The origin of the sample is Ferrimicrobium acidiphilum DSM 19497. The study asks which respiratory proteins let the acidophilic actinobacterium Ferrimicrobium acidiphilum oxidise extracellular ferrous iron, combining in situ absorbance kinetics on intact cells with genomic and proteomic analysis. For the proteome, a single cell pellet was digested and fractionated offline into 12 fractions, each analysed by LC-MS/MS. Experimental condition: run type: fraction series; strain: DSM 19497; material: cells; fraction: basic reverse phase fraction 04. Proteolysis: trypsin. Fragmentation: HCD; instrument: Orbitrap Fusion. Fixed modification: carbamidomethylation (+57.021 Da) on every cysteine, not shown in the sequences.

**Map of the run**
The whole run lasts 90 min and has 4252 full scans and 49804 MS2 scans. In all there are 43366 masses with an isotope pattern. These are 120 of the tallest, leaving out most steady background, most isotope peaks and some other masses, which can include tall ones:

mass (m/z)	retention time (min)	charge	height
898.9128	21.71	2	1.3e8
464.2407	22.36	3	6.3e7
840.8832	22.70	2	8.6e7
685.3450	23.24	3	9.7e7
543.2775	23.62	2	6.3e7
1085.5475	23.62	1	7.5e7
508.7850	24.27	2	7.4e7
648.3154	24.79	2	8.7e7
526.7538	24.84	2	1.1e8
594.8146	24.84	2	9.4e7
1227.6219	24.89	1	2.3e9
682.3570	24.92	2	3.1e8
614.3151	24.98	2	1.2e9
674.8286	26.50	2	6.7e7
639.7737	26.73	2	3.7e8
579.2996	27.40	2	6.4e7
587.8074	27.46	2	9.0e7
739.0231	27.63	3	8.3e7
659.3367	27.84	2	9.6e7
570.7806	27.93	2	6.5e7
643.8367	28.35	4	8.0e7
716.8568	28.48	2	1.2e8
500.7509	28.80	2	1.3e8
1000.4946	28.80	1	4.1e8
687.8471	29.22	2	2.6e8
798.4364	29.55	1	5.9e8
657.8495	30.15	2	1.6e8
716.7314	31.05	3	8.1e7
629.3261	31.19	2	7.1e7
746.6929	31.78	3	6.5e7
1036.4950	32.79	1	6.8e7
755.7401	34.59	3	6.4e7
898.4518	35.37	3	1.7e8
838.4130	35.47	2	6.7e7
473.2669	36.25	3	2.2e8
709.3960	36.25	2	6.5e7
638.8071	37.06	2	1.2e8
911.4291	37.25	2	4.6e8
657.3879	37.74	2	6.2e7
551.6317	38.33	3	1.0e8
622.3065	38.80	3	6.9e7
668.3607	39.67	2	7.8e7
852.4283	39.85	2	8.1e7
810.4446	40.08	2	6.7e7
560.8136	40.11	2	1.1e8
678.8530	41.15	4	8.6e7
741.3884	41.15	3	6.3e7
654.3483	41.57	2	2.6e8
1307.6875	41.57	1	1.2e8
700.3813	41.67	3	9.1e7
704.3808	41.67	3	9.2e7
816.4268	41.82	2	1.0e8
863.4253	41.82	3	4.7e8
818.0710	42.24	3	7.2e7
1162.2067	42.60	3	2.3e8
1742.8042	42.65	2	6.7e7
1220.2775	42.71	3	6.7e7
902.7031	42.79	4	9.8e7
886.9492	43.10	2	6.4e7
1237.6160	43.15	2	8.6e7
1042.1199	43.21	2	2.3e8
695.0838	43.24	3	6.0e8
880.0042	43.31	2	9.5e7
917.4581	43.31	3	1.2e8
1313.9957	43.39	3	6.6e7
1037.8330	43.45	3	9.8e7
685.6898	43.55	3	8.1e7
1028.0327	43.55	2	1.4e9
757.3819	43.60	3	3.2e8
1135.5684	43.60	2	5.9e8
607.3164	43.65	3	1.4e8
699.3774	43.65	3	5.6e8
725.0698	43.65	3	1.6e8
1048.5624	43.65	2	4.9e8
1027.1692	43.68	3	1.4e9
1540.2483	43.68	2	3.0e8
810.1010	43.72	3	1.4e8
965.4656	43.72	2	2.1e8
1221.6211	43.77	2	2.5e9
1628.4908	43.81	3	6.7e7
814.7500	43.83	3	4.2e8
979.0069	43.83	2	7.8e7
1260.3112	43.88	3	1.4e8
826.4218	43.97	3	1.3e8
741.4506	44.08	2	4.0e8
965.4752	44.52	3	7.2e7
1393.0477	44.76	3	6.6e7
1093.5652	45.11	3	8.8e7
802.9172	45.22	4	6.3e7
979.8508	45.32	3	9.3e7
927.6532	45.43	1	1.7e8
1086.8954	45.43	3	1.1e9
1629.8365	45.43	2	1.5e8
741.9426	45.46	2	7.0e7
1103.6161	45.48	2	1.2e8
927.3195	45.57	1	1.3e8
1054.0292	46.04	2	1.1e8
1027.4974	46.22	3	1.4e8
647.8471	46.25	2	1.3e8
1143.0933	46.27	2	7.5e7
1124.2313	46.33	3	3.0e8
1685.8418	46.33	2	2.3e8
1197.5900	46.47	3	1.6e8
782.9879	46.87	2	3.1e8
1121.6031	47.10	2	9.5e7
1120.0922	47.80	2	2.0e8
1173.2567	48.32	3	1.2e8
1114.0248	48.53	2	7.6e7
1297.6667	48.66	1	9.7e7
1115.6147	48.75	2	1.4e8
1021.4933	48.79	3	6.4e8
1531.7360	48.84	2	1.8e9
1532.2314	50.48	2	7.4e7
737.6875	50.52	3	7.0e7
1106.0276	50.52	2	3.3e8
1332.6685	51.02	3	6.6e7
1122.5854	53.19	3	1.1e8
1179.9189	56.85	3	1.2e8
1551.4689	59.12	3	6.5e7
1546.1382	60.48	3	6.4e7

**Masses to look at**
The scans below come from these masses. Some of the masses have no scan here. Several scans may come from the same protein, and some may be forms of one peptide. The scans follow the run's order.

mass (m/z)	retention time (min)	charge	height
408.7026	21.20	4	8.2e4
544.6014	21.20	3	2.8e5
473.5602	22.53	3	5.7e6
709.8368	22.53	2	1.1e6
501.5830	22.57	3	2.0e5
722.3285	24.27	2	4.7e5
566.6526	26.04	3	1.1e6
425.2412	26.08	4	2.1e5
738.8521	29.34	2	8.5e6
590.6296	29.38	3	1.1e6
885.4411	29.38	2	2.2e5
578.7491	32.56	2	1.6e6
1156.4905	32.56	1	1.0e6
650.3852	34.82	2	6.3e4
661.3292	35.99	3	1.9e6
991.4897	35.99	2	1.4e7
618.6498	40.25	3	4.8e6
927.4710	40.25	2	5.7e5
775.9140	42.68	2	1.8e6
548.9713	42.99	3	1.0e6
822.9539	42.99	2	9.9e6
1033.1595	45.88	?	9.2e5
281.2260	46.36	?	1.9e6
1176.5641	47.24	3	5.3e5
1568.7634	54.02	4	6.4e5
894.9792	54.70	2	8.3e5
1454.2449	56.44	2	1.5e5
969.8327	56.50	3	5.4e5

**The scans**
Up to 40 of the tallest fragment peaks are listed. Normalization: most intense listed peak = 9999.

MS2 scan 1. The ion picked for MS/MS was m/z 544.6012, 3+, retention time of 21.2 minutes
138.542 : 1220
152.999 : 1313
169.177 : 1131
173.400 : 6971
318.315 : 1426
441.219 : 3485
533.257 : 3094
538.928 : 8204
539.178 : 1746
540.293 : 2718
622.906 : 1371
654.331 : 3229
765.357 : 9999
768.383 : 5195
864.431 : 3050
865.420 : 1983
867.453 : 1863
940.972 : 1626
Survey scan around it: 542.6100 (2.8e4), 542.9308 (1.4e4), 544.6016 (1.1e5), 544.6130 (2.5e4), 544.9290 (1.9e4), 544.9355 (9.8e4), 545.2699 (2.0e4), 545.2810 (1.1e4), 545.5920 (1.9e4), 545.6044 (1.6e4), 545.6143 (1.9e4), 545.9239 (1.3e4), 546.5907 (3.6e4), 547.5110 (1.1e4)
Peptide call: GRFSTSEVNNVEHR 90%
From: NADH-quinone oxidoreductase (nqo3, A0A0D8FYQ4)
Assigned peaks: y3 at 441.219, y9-H2O++ at 533.257, precursor-NH3+++ at 538.928, y4 at 540.293, y5 at 654.331, b7 at 765.357, y6 at 768.383, b8 at 864.431, y7 at 867.453

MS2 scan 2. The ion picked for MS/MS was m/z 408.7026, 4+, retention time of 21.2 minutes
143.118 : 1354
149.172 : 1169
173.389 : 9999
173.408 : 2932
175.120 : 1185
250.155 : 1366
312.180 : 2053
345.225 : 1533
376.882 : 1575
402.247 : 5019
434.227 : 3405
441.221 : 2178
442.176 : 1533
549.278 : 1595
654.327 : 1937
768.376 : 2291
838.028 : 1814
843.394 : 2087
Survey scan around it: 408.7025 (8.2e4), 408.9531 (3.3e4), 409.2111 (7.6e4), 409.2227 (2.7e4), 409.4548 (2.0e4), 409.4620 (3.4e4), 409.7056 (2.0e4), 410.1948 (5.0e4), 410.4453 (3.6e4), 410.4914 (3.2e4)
The same neutral mass as scan 1, at another charge and at about the same time. Recurring here: scan 1's y3, y5 and y6.
Peptide call: GRFSTSEVNNVEHR 99%
From: NADH-quinone oxidoreductase (nqo3, A0A0D8FYQ4)
Assigned peaks: y1 at 175.120, y2 at 312.180, y7++ at 434.227, y3 at 441.221, b5 at 549.278, y5 at 654.327, y6 at 768.376

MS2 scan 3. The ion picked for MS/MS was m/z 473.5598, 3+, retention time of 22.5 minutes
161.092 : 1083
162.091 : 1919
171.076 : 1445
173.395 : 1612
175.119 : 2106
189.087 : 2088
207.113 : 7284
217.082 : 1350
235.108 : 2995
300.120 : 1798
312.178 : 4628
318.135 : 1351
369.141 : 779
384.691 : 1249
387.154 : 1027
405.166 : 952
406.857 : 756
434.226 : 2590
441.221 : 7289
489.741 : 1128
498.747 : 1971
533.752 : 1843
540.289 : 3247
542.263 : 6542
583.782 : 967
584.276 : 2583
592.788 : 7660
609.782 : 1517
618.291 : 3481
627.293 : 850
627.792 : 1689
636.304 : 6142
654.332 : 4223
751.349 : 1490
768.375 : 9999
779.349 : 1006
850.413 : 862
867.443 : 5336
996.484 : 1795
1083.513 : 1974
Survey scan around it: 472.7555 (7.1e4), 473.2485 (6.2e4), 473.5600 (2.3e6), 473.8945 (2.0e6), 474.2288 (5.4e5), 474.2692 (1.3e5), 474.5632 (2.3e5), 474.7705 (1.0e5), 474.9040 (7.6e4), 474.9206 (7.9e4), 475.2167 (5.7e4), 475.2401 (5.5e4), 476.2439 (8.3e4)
Against scan 2, the neutral mass is about 213.12 Da lighter. Shared peaks include scan 2's y1, y2, y3, y5, y6 and y7++.
Peptide call: FSTSEVNNVEHR 99%
From: NADH-quinone oxidoreductase (nqo3, A0A0D8FYQ4)
Assigned peaks: ST-CO internal at 161.092, ST-H2O internal at 171.076, y1 at 175.119, ST internal at 189.087, a2 at 207.113, SE internal at 217.082, b2 at 235.108, y2 at 312.178, y6++ at 384.691, y7++ at 434.226, y3 at 441.221, y8-H2O++ at 489.741, y8++ at 498.747, y9-NH3++ at 533.752, y4 at 540.289, y9++ at 542.263, y10-H2O++ at 583.782, y10-NH3++ at 584.276, y10++ at 592.788, y11-H2O++ at 627.293, y11-NH3++ at 627.792, y11++ at 636.304, y5 at 654.332, y6-NH3 at 751.349, y6 at 768.375, y7-NH3 at 850.413, y7 at 867.443, y8 at 996.484, y9 at 1083.513

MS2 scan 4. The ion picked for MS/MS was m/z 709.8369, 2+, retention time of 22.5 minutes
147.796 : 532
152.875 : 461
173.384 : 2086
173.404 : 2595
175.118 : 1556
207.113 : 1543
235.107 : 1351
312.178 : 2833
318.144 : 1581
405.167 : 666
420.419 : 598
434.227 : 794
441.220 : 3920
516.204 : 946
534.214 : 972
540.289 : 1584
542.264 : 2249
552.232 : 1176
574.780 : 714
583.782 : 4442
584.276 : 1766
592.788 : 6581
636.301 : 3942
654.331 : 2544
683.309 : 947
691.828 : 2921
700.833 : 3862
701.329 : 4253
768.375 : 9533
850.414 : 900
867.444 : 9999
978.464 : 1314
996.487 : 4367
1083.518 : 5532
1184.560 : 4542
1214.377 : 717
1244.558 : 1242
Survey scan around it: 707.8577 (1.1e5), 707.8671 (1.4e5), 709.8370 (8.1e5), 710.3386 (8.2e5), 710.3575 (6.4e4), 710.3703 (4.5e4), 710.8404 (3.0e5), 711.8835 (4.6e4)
Same neutral mass as scan 3, at another charge and at about the same time. The peaks in common include that scan's y6, y7, y7++, y8, y9, y9++, y10++ and y11++.
Peptide call: FSTSEVNNVEHR 99%
From: NADH-quinone oxidoreductase (nqo3, A0A0D8FYQ4)
Assigned peaks: y1 at 175.118, a2 at 207.113, b2 at 235.107, y2 at 312.178, b3-H2O at 318.144, y7++ at 434.227, y3 at 441.220, b5-H2O at 534.214, y4 at 540.289, y9++ at 542.264, b5 at 552.232, y10-H2O++ at 583.782, y10-NH3++ at 584.276, y10++ at 592.788, y11++ at 636.301, y5 at 654.331, precursor-H2O++ at 700.833, precursor-NH3++ at 701.329, y6 at 768.375, y7-NH3 at 850.414, y7 at 867.444, y8 at 996.487, y9 at 1083.518, y10 at 1184.560, b11 at 1244.558

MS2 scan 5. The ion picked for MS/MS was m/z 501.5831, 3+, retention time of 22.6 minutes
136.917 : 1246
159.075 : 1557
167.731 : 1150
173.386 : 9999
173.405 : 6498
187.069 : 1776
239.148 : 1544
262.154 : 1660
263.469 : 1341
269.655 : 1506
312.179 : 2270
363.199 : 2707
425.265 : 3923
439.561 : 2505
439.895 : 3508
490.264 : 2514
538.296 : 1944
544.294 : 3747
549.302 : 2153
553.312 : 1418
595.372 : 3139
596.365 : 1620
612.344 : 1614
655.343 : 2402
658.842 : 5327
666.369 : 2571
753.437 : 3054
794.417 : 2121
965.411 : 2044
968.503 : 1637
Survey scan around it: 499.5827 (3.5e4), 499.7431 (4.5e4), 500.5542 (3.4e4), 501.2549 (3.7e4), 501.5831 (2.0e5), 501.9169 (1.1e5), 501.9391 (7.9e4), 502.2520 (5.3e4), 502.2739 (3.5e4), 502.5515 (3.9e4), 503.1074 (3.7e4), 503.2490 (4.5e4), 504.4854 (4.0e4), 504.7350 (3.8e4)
Peptide call: GEPDHDVSAGIIHR 90%
From: General stress protein 69 (yhdN2, A0A0D8FV13)
Assigned peaks: a2 at 159.075, b2 at 187.069, y2 at 312.179, y3 at 425.265, y12+++ at 439.561, y12+++ M+1 at 439.895, y10-NH3++ at 544.294, y5 at 595.372, y12++ at 658.842, y7 at 753.437, b10 at 965.411

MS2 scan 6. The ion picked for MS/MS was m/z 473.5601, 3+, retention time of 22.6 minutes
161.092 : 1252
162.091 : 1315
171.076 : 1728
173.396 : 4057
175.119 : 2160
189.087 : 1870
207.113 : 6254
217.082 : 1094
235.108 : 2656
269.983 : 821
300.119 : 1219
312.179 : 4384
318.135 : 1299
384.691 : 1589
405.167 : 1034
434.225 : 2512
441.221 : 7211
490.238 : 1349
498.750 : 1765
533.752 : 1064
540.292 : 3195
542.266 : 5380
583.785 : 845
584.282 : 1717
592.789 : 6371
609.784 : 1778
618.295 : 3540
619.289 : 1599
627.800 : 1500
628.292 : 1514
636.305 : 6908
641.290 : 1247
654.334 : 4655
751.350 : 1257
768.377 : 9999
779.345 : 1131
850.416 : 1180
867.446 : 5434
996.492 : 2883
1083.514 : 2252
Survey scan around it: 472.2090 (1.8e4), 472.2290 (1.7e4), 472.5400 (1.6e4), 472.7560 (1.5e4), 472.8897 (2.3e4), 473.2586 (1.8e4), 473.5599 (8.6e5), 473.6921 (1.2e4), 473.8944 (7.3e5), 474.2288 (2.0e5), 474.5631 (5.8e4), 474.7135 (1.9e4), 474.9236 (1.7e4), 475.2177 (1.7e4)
Same neutral mass as scan 4, in a different charge state and at about the same time. Recurring here: that scan's y6, y7, y7++, y8, y9, y9++, y10++ and y11++.
Peptide call: FSTSEVNNVEHR 99%
From: NADH-quinone oxidoreductase (nqo3, A0A0D8FYQ4)
Assigned peaks: ST-CO internal at 161.092, ST-H2O internal at 171.076, y1 at 175.119, ST internal at 189.087, a2 at 207.113, SE internal at 217.082, b2 at 235.108, y2 at 312.179, y6++ at 384.691, y7++ at 434.225, y3 at 441.221, y8-NH3++ at 490.238, y8++ at 498.750, y9-NH3++ at 533.752, y4 at 540.292, y9++ at 542.266, y10-H2O++ at 583.785, y10-NH3++ at 584.282, y10++ at 592.789, y11-NH3++ at 627.800, y11++ at 636.305, y5 at 654.334, y6-NH3 at 751.350, y6 at 768.377, y7-NH3 at 850.416, y7 at 867.446, y8 at 996.492, y9 at 1083.514

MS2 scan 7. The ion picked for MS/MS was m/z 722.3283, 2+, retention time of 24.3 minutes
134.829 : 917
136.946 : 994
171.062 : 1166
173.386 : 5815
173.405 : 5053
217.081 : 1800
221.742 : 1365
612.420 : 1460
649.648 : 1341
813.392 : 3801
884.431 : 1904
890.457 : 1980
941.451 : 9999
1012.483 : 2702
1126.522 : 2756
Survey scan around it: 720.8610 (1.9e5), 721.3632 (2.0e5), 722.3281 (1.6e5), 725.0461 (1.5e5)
Peptide call: SETNAGASYAW[+31.9898]VR 80%
From: Putrescine importer PuuP (puuP4, A0A0D8FRC7), if the peptide is right
Assigned peaks: b2 at 217.081, y6 at 813.392, y7 at 884.431, y8 at 941.451, y9 at 1012.483, y10 at 1126.522

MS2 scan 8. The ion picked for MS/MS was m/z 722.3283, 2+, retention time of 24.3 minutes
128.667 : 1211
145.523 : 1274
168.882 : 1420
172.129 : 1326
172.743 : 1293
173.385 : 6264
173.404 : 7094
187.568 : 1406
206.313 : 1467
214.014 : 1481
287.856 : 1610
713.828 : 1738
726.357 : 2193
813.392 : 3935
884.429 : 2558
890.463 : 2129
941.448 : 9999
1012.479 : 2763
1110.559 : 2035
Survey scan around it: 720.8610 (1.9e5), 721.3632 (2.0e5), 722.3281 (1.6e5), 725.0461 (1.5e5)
Peptide call: SETNAGASYAW[+31.9898]VR 35%
From: Putrescine importer PuuP (puuP4, A0A0D8FRC7), if the peptide is right
Assigned peaks: precursor-NH3++ at 713.828, y5 at 726.357, y6 at 813.392, y7 at 884.429, y8 at 941.448, y9 at 1012.479

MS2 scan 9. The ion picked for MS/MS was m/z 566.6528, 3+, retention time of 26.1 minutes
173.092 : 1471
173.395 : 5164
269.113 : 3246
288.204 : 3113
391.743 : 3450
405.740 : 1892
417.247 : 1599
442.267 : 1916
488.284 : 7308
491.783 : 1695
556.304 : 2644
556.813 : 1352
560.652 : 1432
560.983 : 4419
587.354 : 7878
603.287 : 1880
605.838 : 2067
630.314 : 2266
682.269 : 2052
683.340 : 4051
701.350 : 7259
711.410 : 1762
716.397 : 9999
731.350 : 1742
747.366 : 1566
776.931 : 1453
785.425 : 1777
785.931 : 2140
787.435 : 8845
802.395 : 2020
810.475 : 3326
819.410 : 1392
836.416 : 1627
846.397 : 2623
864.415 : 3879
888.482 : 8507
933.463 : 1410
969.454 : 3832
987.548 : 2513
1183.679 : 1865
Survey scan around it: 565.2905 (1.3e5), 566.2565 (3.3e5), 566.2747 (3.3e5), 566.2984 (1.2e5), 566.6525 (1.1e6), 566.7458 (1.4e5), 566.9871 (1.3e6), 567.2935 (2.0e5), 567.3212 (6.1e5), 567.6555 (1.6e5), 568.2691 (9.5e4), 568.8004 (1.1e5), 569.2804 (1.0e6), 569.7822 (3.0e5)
Peptide call: KEEKPVVTAEVAELR 99%
From: Vitamin B12-dependent ribonucleotide reductase (nrdJ, A0A0D8FYV7)
Assigned peaks: TA internal at 173.092, y2 at 288.204, b7++ at 405.740, y3 at 417.247, y4 at 488.284, b9++ at 491.783, b10++ at 556.304, precursor-H2O+++ at 560.652, precursor-NH3+++ at 560.983, y5 at 587.354, b11++ at 605.838, b6 at 711.410, y6 at 716.397, y14++ at 785.425, y14++ M+1 at 785.931, y7 at 787.435, b7 at 810.475, y8 at 888.482, y9 at 987.548, y11 at 1183.679

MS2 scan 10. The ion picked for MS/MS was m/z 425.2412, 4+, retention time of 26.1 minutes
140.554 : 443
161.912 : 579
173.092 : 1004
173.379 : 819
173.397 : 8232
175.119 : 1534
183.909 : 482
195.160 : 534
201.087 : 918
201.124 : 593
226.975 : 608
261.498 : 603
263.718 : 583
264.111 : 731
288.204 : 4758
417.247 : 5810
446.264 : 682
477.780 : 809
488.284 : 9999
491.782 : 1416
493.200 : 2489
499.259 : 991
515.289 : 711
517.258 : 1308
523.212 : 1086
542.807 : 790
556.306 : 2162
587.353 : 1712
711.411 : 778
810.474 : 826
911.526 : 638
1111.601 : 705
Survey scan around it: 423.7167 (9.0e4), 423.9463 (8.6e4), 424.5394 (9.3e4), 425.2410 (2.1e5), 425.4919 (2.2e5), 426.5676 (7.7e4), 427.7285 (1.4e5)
Same neutral mass as scan 9, in a different charge state and at about the same time. Recurring here: scan 9's b6, b7, b9++, b10++, y2, y3, y4 and y5.
Peptide call: KEEKPVVTAEVAELR 99%
From: Vitamin B12-dependent ribonucleotide reductase (nrdJ, A0A0D8FYV7)
Assigned peaks: TA internal at 173.092, y1 at 175.119, AE internal at 201.087, VT internal at 201.124, y2 at 288.204, y3 at 417.247, y4 at 488.284, b9++ at 491.782, b4 at 515.289, b10++ at 556.306, y5 at 587.353, b6 at 711.411, b7 at 810.474, b8 at 911.526, b10 at 1111.601

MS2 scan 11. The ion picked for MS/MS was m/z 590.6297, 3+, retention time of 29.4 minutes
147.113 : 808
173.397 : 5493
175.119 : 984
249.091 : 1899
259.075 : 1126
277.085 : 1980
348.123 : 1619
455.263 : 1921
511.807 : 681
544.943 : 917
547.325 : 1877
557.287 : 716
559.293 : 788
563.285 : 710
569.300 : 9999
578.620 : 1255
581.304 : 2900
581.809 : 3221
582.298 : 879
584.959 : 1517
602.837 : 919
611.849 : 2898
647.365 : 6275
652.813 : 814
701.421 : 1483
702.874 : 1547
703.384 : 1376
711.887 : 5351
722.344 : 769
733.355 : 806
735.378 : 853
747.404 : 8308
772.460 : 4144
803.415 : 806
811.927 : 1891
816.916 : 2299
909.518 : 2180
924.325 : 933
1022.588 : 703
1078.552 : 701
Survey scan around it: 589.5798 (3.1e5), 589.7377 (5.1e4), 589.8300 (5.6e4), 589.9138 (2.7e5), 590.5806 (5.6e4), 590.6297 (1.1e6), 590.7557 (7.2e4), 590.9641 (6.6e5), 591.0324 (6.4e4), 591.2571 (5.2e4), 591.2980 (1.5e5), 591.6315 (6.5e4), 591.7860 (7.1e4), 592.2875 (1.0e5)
Peptide call: M[+15.9949]Q[+0.9840]AEAEALHAEGIVGVK 99%
From: Heavy metal-binding domain-containing protein (FEAC_28580, A0A0D8FQK1)
Assigned peaks: y1 at 147.113, a2 at 249.091, b2-H2O at 259.075, b2 at 277.085, b3 at 348.123, y9++ at 455.263, y10++ at 511.807, y11++ at 547.325, precursor-CH4SO+++ at 569.300, precursor-NH3+++ at 584.959, y12-H2O++ at 602.837, y12++ at 611.849, y13++ at 647.365, y7 at 701.421, y14-H2O++ at 702.874, y14++ at 711.887, y15++ at 747.404, y8 at 772.460, y16-NH3++ at 803.415, y16++ at 811.927, y9 at 909.518

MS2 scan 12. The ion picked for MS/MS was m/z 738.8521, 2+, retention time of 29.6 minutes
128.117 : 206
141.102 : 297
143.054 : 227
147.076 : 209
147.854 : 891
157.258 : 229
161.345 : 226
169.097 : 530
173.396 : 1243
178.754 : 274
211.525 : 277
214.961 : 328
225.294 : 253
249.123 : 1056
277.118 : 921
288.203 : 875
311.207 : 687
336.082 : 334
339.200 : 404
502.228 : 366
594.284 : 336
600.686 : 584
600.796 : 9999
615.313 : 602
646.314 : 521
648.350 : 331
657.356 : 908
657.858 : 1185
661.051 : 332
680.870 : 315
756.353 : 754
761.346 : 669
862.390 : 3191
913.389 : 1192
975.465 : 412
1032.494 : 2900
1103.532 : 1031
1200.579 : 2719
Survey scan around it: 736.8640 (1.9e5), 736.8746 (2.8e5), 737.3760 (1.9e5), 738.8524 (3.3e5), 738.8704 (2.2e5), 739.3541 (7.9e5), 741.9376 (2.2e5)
Peptide call: FEPAGITDDQDIR 99%
From: Vitamin B12-dependent ribonucleotide reductase (nrdJ, A0A0D8FYV7)
Assigned peaks: PA-CO internal at 141.102, PA internal at 169.097, a2 at 249.123, b2 at 277.118, y2 at 288.203, PAGI internal at 339.200, b5 at 502.228, y11++ at 600.796, b6 at 615.313, y5 at 646.314, y6 at 761.346, y7 at 862.390, y8 at 975.465, y9 at 1032.494, y10 at 1103.532, y11 at 1200.579

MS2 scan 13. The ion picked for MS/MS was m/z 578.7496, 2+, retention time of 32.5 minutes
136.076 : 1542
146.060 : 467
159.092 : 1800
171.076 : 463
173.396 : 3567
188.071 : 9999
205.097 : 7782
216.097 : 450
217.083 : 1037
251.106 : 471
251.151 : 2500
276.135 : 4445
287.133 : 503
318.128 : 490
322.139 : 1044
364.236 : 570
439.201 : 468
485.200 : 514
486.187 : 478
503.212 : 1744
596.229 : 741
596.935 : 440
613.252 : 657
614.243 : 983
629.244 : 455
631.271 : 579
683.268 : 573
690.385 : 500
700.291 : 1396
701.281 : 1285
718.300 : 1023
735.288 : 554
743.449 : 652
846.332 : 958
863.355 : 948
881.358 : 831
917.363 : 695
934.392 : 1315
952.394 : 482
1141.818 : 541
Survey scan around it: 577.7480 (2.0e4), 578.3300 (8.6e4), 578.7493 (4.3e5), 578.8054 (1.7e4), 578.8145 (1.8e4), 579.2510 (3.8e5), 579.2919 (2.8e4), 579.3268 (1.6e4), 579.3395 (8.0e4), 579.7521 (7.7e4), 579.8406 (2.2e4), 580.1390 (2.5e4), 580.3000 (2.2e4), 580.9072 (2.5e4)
Peptide call: SETNAGASYAW 99%
From: Putrescine importer PuuP (puuP4, A0A0D8FRC7)
Assigned peaks: Y immonium at 136.076, W immonium at 159.092, y1 at 205.097, TN internal at 216.097, b2 at 217.083, y2 at 276.135, TNA internal at 287.133, b3 at 318.128, ASY internal at 322.139, y3 at 439.201, b5-H2O at 485.200, b5-NH3 at 486.187, b5 at 503.212, b7-H2O at 613.252, b7-NH3 at 614.243, b7 at 631.271, b8-H2O at 700.291, b8-NH3 at 701.281, b8 at 718.300, b9-H2O at 863.355, b9 at 881.358, b10-H2O at 934.392, b10 at 952.394

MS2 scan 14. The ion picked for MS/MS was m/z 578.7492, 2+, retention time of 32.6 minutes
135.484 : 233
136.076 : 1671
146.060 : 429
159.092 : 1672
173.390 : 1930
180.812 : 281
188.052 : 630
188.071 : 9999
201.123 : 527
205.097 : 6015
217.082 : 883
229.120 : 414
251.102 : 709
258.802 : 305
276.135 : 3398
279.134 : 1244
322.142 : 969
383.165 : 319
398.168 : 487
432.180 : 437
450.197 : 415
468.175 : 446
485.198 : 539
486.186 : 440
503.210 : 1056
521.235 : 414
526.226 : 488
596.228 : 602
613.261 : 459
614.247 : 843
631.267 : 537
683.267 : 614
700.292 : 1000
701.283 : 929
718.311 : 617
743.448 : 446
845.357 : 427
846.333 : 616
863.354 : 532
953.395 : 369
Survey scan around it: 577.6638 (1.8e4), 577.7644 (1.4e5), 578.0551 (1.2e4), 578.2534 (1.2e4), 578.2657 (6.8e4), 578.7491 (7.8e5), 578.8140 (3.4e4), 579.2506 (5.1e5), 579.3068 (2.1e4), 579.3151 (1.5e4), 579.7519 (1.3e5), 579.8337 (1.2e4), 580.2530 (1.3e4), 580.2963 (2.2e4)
The same precursor as scan 13 and at about the same time. Shared peaks include that scan's b2, b5, b7, b8, y1 and y2.
Peptide call: SETNAGASYAW 99%
From: Putrescine importer PuuP (puuP4, A0A0D8FRC7)
Assigned peaks: Y immonium at 136.076, W immonium at 159.092, y1 at 205.097, b2 at 217.082, SY internal at 251.102, y2 at 276.135, ASY internal at 322.142, b4 at 432.180, b5-H2O at 485.198, b5-NH3 at 486.186, b5 at 503.210, y4 at 526.226, b7-H2O at 613.261, b7-NH3 at 614.247, b7 at 631.267, b8-H2O at 700.292, b8-NH3 at 701.283, b8 at 718.311, b9-H2O at 863.354

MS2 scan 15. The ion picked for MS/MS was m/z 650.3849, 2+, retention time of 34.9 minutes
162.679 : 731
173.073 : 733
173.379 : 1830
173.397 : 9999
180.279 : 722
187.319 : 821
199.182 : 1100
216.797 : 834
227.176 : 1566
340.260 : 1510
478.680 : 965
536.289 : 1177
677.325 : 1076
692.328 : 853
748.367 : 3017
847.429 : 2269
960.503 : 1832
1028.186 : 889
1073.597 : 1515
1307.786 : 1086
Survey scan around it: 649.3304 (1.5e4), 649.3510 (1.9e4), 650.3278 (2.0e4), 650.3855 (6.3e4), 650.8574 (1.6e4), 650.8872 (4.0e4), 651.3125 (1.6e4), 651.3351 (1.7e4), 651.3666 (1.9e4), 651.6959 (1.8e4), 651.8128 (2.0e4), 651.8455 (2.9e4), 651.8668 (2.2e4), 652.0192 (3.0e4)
Peptide call: ILLLVAGNETTR 90%
From: Putative cytochrome P450 124 (FEAC_27970, A0A0D8FT83)
Assigned peaks: a2 at 199.182, b2 at 227.176, b3 at 340.260, y6 at 677.325, y8 at 847.429, y10 at 1073.597

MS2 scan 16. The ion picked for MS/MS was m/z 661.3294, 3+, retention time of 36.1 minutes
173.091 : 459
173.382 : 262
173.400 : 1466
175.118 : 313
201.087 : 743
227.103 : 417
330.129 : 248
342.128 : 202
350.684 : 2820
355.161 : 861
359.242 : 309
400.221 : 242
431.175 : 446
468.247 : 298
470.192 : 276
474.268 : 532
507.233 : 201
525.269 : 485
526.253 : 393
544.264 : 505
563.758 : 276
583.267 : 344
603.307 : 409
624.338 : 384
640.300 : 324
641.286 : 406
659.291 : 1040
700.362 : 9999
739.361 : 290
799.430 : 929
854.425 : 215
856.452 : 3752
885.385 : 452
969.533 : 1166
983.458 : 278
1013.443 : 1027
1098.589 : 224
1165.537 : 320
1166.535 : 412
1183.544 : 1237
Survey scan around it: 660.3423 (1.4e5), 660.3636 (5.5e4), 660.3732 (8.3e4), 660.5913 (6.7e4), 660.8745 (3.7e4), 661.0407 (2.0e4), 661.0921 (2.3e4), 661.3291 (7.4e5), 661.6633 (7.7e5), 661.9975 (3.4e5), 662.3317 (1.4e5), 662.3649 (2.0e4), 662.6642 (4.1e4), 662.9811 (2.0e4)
Peptide call: AEETLDPEQLGVPEDAIR 99%
From: Heavy metal-binding domain-containing protein (FEAC_28580, A0A0D8FQK1)
Assigned peaks: a2 at 173.091, y1 at 175.118, b2 at 201.087, PE internal at 227.103, b3 at 330.129, DPE internal at 342.128, y6++ at 350.684, PEQ internal at 355.161, y3 at 359.242, y7++ at 400.221, b4 at 431.175, PEQL internal at 468.247, DPEQ internal at 470.192, y4 at 474.268, PEQLG internal at 525.269, b5-H2O at 526.253, b5 at 544.264, y5 at 603.307, PEQLGV internal at 624.338, b6-H2O at 641.286, b6 at 659.291, y6 at 700.362, y7 at 799.430, y8 at 856.452, b8 at 885.385, y9 at 969.533, b9 at 1013.443, b11-H2O at 1165.537, b11-NH3 at 1166.535, b11 at 1183.544

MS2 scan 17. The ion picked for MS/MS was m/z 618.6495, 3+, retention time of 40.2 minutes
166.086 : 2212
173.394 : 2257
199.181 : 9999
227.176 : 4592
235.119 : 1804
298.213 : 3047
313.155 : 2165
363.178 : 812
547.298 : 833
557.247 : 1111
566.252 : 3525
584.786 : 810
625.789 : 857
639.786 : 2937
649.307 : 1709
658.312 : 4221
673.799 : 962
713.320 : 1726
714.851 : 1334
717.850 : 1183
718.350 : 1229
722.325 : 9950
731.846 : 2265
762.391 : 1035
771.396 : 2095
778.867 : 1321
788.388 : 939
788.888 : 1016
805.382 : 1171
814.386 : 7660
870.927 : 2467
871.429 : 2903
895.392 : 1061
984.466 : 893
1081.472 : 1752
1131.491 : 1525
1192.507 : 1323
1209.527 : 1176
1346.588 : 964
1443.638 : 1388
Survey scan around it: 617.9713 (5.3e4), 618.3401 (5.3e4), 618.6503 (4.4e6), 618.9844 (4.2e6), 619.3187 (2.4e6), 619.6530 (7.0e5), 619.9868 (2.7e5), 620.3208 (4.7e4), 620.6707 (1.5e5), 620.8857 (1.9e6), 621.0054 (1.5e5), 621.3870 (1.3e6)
Peptide call: LLALPHQWGGHTTEFF 99%
From: Heavy metal-binding domain-containing protein (FEAC_28580, A0A0D8FQK1)
Assigned peaks: y1 at 166.086, a2 at 199.181, b2 at 227.176, PH internal at 235.119, b3 at 298.213, y2 at 313.155, PHQ internal at 363.178, y11++ at 673.799, y12-H2O++ at 713.320, y12++ at 722.325, b14-H2O++ at 762.391, b14++ at 771.396, y13++ at 778.867, y14-H2O++ at 805.382, y14++ at 814.386, y15++ at 870.927, y15++ M+1 at 871.429, y8 at 895.392, y9 at 1081.472, y10-NH3 at 1192.507, y10 at 1209.527, y11 at 1346.588, y12 at 1443.638

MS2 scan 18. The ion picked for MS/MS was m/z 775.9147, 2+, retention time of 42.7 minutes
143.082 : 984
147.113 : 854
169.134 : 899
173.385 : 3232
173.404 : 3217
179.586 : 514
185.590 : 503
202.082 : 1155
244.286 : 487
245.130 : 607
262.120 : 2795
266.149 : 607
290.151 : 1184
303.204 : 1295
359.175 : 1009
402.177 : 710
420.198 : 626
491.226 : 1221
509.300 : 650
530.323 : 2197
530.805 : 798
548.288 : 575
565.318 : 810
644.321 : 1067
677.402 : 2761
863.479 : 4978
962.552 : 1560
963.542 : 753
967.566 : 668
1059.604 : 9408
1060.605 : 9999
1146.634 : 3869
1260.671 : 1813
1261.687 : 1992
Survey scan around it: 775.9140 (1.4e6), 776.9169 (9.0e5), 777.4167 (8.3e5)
Peptide call: AAFNSPVWFNIGVK selected as M+1 99%
From: Vitamin B12-dependent ribonucleotide reductase (nrdJ, A0A0D8FYV7)
Assigned peaks: b2 at 143.082, y1 at 147.113, NS internal at 202.082, FN internal at 262.120, b3 at 290.151, y3 at 303.204, b5 at 491.226, y5 at 530.323, PVWFN internal at 644.321, y6 at 677.402, y7 at 863.479, y8 at 962.552, y9 at 1059.604, y9 M+1 at 1060.605, y10 at 1146.634, y11 at 1260.671

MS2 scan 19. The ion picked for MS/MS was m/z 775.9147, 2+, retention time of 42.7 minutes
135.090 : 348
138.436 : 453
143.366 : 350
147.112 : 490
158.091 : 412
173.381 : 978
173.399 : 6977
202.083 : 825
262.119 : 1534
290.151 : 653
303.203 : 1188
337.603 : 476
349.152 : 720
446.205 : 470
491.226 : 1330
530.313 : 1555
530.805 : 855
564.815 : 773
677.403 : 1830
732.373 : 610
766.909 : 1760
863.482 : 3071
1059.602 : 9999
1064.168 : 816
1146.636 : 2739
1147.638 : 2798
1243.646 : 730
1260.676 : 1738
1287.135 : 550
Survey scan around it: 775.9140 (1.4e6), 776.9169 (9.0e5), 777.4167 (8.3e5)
Peptide call: AAFNSPVWFNIGVK selected as M+1 99%
From: Vitamin B12-dependent ribonucleotide reductase (nrdJ, A0A0D8FYV7)
Assigned peaks: y1 at 147.112, NS internal at 202.083, FN internal at 262.119, b3 at 290.151, y3 at 303.203, FNS internal at 349.152, FNSP internal at 446.205, b5 at 491.226, y10-H2O++ at 564.815, y6 at 677.403, y7 at 863.482, y9 at 1059.602, y10 at 1146.636, y10 M+1 at 1147.638, y11-NH3 at 1243.646, y11 at 1260.676

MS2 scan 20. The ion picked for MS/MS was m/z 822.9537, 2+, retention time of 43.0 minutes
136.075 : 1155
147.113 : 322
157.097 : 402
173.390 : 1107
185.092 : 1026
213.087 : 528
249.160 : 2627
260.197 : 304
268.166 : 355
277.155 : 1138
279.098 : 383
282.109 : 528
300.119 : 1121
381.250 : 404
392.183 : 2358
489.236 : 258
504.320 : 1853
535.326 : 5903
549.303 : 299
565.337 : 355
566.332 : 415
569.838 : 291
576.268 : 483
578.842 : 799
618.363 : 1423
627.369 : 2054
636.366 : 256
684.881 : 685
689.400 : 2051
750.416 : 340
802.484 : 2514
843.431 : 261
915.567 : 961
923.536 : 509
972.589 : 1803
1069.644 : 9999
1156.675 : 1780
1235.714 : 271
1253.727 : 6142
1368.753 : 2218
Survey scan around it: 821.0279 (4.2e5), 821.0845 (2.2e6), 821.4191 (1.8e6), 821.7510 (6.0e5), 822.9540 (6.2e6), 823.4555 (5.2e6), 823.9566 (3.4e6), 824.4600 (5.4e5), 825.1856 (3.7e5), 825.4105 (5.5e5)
Peptide call: LYDPSPGLLANPFLK 99%
From: NADH-quinone oxidoreductase (nqo3, A0A0D8FYQ4)
Assigned peaks: Y immonium at 136.075, y1 at 147.113, PS-CO internal at 157.097, PS internal at 185.092, DP internal at 213.087, a2 at 249.160, y2 at 260.197, PGL internal at 268.166, b2 at 277.155, YD internal at 279.098, DPS-H2O internal at 282.109, DPS internal at 300.119, PGLL internal at 381.250, b3 at 392.183, b4 at 489.236, y4 at 504.320, y10++ at 535.326, PSPGLL internal at 565.337, PGLLAN internal at 566.332, y11-H2O++ at 569.838, b5 at 576.268, y11++ at 578.842, y5 at 618.363, y12++ at 627.369, y13++ at 684.881, y6 at 689.400, y7 at 802.484, b8 at 843.431, y8 at 915.567, y9 at 972.589, y10 at 1069.644, y11 at 1156.675, y12-H2O at 1235.714, y12 at 1253.727, y13 at 1368.753

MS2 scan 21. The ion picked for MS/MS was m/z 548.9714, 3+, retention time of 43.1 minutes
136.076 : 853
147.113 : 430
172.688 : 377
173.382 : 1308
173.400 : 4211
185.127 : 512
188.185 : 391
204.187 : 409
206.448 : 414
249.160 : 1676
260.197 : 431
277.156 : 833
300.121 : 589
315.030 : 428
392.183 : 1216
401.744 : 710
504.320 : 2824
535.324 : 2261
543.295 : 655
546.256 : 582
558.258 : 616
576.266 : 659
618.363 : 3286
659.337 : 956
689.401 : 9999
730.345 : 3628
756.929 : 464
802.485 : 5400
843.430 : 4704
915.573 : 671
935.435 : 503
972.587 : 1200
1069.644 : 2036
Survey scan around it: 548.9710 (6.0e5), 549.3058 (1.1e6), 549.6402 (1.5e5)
Same neutral mass as scan 20, in a different charge state and at about the same time. The peaks in common include scan 20's y4, y5, y6, y7, y8, y9, y10 and y10++.
Peptide call: LYDPSPGLLANPFLK 99%
From: NADH-quinone oxidoreductase (nqo3, A0A0D8FYQ4)
Assigned peaks: Y immonium at 136.076, y1 at 147.113, LA internal at 185.127, a2 at 249.160, y2 at 260.197, b2 at 277.156, DPS internal at 300.121, b3 at 392.183, y7++ at 401.744, y4 at 504.320, y10++ at 535.324, precursor-NH3+++ at 543.295, b5-H2O at 558.258, b5 at 576.266, y5 at 618.363, y6 at 689.401, b7 at 730.345, y7 at 802.485, b8 at 843.430, y8 at 915.573, y9 at 972.587, y10 at 1069.644

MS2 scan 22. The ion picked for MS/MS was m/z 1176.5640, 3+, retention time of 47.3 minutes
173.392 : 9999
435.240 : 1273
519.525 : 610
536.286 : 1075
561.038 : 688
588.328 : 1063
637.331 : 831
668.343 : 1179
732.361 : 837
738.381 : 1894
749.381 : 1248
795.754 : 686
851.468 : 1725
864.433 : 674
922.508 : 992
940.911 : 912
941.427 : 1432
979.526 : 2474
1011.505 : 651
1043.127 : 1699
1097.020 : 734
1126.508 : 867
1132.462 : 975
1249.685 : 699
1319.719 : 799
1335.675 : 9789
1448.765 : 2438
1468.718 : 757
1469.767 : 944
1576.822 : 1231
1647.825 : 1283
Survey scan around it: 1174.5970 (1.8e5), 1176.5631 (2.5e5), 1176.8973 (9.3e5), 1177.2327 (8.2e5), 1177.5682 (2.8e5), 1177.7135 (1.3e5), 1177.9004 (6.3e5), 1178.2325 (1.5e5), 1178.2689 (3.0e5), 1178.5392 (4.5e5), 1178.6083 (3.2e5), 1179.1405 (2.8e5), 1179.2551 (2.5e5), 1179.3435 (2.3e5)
Peptide call: ISTFSNVDFDSYFSGNVAQICPVGALTTTPYR 90%
From: NADH-quinone oxidoreductase (nqo3, A0A0D8FYQ4)
Assigned peaks: y3 at 435.240, y4 at 536.286, y11++ at 588.328, y5 at 637.331, y12++ at 668.343, b7-NH3 at 732.361, y6 at 738.381, b7 at 749.381, y7 at 851.468, y8 at 922.508, y9 at 979.526, b10 at 1126.508, y12 at 1335.675, y13 at 1448.765, y14 at 1576.822

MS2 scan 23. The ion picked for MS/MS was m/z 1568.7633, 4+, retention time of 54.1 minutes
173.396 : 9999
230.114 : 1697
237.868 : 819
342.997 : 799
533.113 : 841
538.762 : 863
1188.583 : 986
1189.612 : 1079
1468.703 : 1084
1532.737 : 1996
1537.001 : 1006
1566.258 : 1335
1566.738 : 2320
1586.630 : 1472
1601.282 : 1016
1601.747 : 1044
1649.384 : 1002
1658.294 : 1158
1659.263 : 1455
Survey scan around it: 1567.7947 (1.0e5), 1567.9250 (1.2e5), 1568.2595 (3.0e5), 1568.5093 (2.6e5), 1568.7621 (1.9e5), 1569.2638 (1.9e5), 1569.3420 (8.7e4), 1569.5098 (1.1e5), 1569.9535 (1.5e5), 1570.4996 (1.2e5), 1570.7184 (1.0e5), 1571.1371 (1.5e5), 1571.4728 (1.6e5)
Peptide call: unknown

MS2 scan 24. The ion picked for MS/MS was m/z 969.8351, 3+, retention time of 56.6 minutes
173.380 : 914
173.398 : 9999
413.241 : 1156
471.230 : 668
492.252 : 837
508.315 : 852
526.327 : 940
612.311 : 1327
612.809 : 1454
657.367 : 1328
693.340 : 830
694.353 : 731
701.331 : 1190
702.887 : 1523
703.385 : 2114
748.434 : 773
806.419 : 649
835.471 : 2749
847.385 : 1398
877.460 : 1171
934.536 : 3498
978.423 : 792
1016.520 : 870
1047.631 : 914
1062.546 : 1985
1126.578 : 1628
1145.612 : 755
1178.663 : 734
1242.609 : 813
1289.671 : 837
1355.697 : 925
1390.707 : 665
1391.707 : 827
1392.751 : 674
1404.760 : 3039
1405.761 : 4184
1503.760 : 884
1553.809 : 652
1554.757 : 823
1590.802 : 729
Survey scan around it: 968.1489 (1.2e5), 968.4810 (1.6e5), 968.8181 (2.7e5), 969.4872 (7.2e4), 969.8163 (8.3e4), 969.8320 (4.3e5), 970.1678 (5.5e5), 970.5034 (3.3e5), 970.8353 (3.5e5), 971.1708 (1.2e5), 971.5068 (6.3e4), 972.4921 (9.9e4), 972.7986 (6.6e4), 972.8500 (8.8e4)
Peptide call: EVLALMPAYDLTGEPEMLVSNFIAGVK 90%
From: Putative cytochrome P450 124 (FEAC_27970, A0A0D8FT83)
Assigned peaks: b4 at 413.241, PEML internal at 471.230, b5-H2O at 508.315, b5 at 526.327, b6 at 657.367, y13++ at 702.887, y13++ M+1 at 703.385, y7 at 748.434, y8 at 835.471, y9 at 934.536, y10 at 1047.631, y11 at 1178.663, y13 at 1404.760, y13 M+1 at 1405.761, b14 at 1503.760, y15 at 1590.802

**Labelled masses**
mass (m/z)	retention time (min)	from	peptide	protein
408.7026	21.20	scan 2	GRFSTSEVNNVEHR	nqo3
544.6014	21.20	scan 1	GRFSTSEVNNVEHR	nqo3
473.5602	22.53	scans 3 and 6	FSTSEVNNVEHR	nqo3
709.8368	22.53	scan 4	FSTSEVNNVEHR	nqo3
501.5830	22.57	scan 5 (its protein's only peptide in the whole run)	GEPDHDVSAGIIHR	yhdN2 (rests on one peptide)
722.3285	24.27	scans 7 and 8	SETNAGASYAW[+31.9898]VR (uncertain)	puuP4, if the peptide is right
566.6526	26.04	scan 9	KEEKPVVTAEVAELR	nrdJ
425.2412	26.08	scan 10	KEEKPVVTAEVAELR	nrdJ
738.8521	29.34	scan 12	FEPAGITDDQDIR	nrdJ
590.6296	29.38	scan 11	M[+15.9949]Q[+0.9840]AEAEALHAEGIVGVK	Heavy metal-binding domain-containing protein (A0A0D8FQK1)
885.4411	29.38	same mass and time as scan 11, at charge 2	M[+15.9949]Q[+0.9840]AEAEALHAEGIVGVK	Heavy metal-binding domain-containing protein (A0A0D8FQK1)
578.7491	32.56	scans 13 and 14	SETNAGASYAW	puuP4
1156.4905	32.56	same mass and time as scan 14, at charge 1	SETNAGASYAW	puuP4
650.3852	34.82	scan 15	ILLLVAGNETTR	Putative cytochrome P450 124 (A0A0D8FT83)
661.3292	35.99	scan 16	AEETLDPEQLGVPEDAIR	Heavy metal-binding domain-containing protein (A0A0D8FQK1)
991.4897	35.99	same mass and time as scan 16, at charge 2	AEETLDPEQLGVPEDAIR	Heavy metal-binding domain-containing protein (A0A0D8FQK1)
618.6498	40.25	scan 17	LLALPHQWGGHTTEFF	Heavy metal-binding domain-containing protein (A0A0D8FQK1)
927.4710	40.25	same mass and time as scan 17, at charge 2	LLALPHQWGGHTTEFF	Heavy metal-binding domain-containing protein (A0A0D8FQK1)
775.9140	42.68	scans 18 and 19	AAFNSPVWFNIGVK selected as M+1	nrdJ
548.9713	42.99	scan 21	LYDPSPGLLANPFLK	nqo3
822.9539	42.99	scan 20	LYDPSPGLLANPFLK	nqo3
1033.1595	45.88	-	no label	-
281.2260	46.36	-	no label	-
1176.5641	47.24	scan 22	ISTFSNVDFDSYFSGNVAQICPVGALTTTPYR	nqo3
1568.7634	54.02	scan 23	no label	-
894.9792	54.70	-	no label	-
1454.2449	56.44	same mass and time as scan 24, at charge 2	EVLALMPAYDLTGEPEMLVSNFIAGVK	Putative cytochrome P450 124 (A0A0D8FT83)
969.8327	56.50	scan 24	EVLALMPAYDLTGEPEMLVSNFIAGVK	Putative cytochrome P450 124 (A0A0D8FT83)

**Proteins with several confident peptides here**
- Scans 1, 2, 3, 4, 6, 20, 21 and 22: 4 peptides of NADH-quinone oxidoreductase (nqo3, A0A0D8FYQ4). These scans cover residues 183-214, 267-280 and 748-762 of its 838 residues.
- Scans 9, 10, 12, 18 and 19: 3 peptides of Vitamin B12-dependent ribonucleotide reductase (nrdJ, A0A0D8FYV7). These scans cover residues 122-135, 691-705 and 797-809 of its 916 residues.
- Scans 11, 16 and 17: 3 peptides of Heavy metal-binding domain-containing protein (FEAC_28580, A0A0D8FQK1). These scans cover residues 2-19 and 216-248 of its 275 residues.
- Scans 15 and 24: 2 peptides of Putative cytochrome P450 124 (FEAC_27970, A0A0D8FT83). These scans cover residues 258-269 and 392-418 of its 425 residues.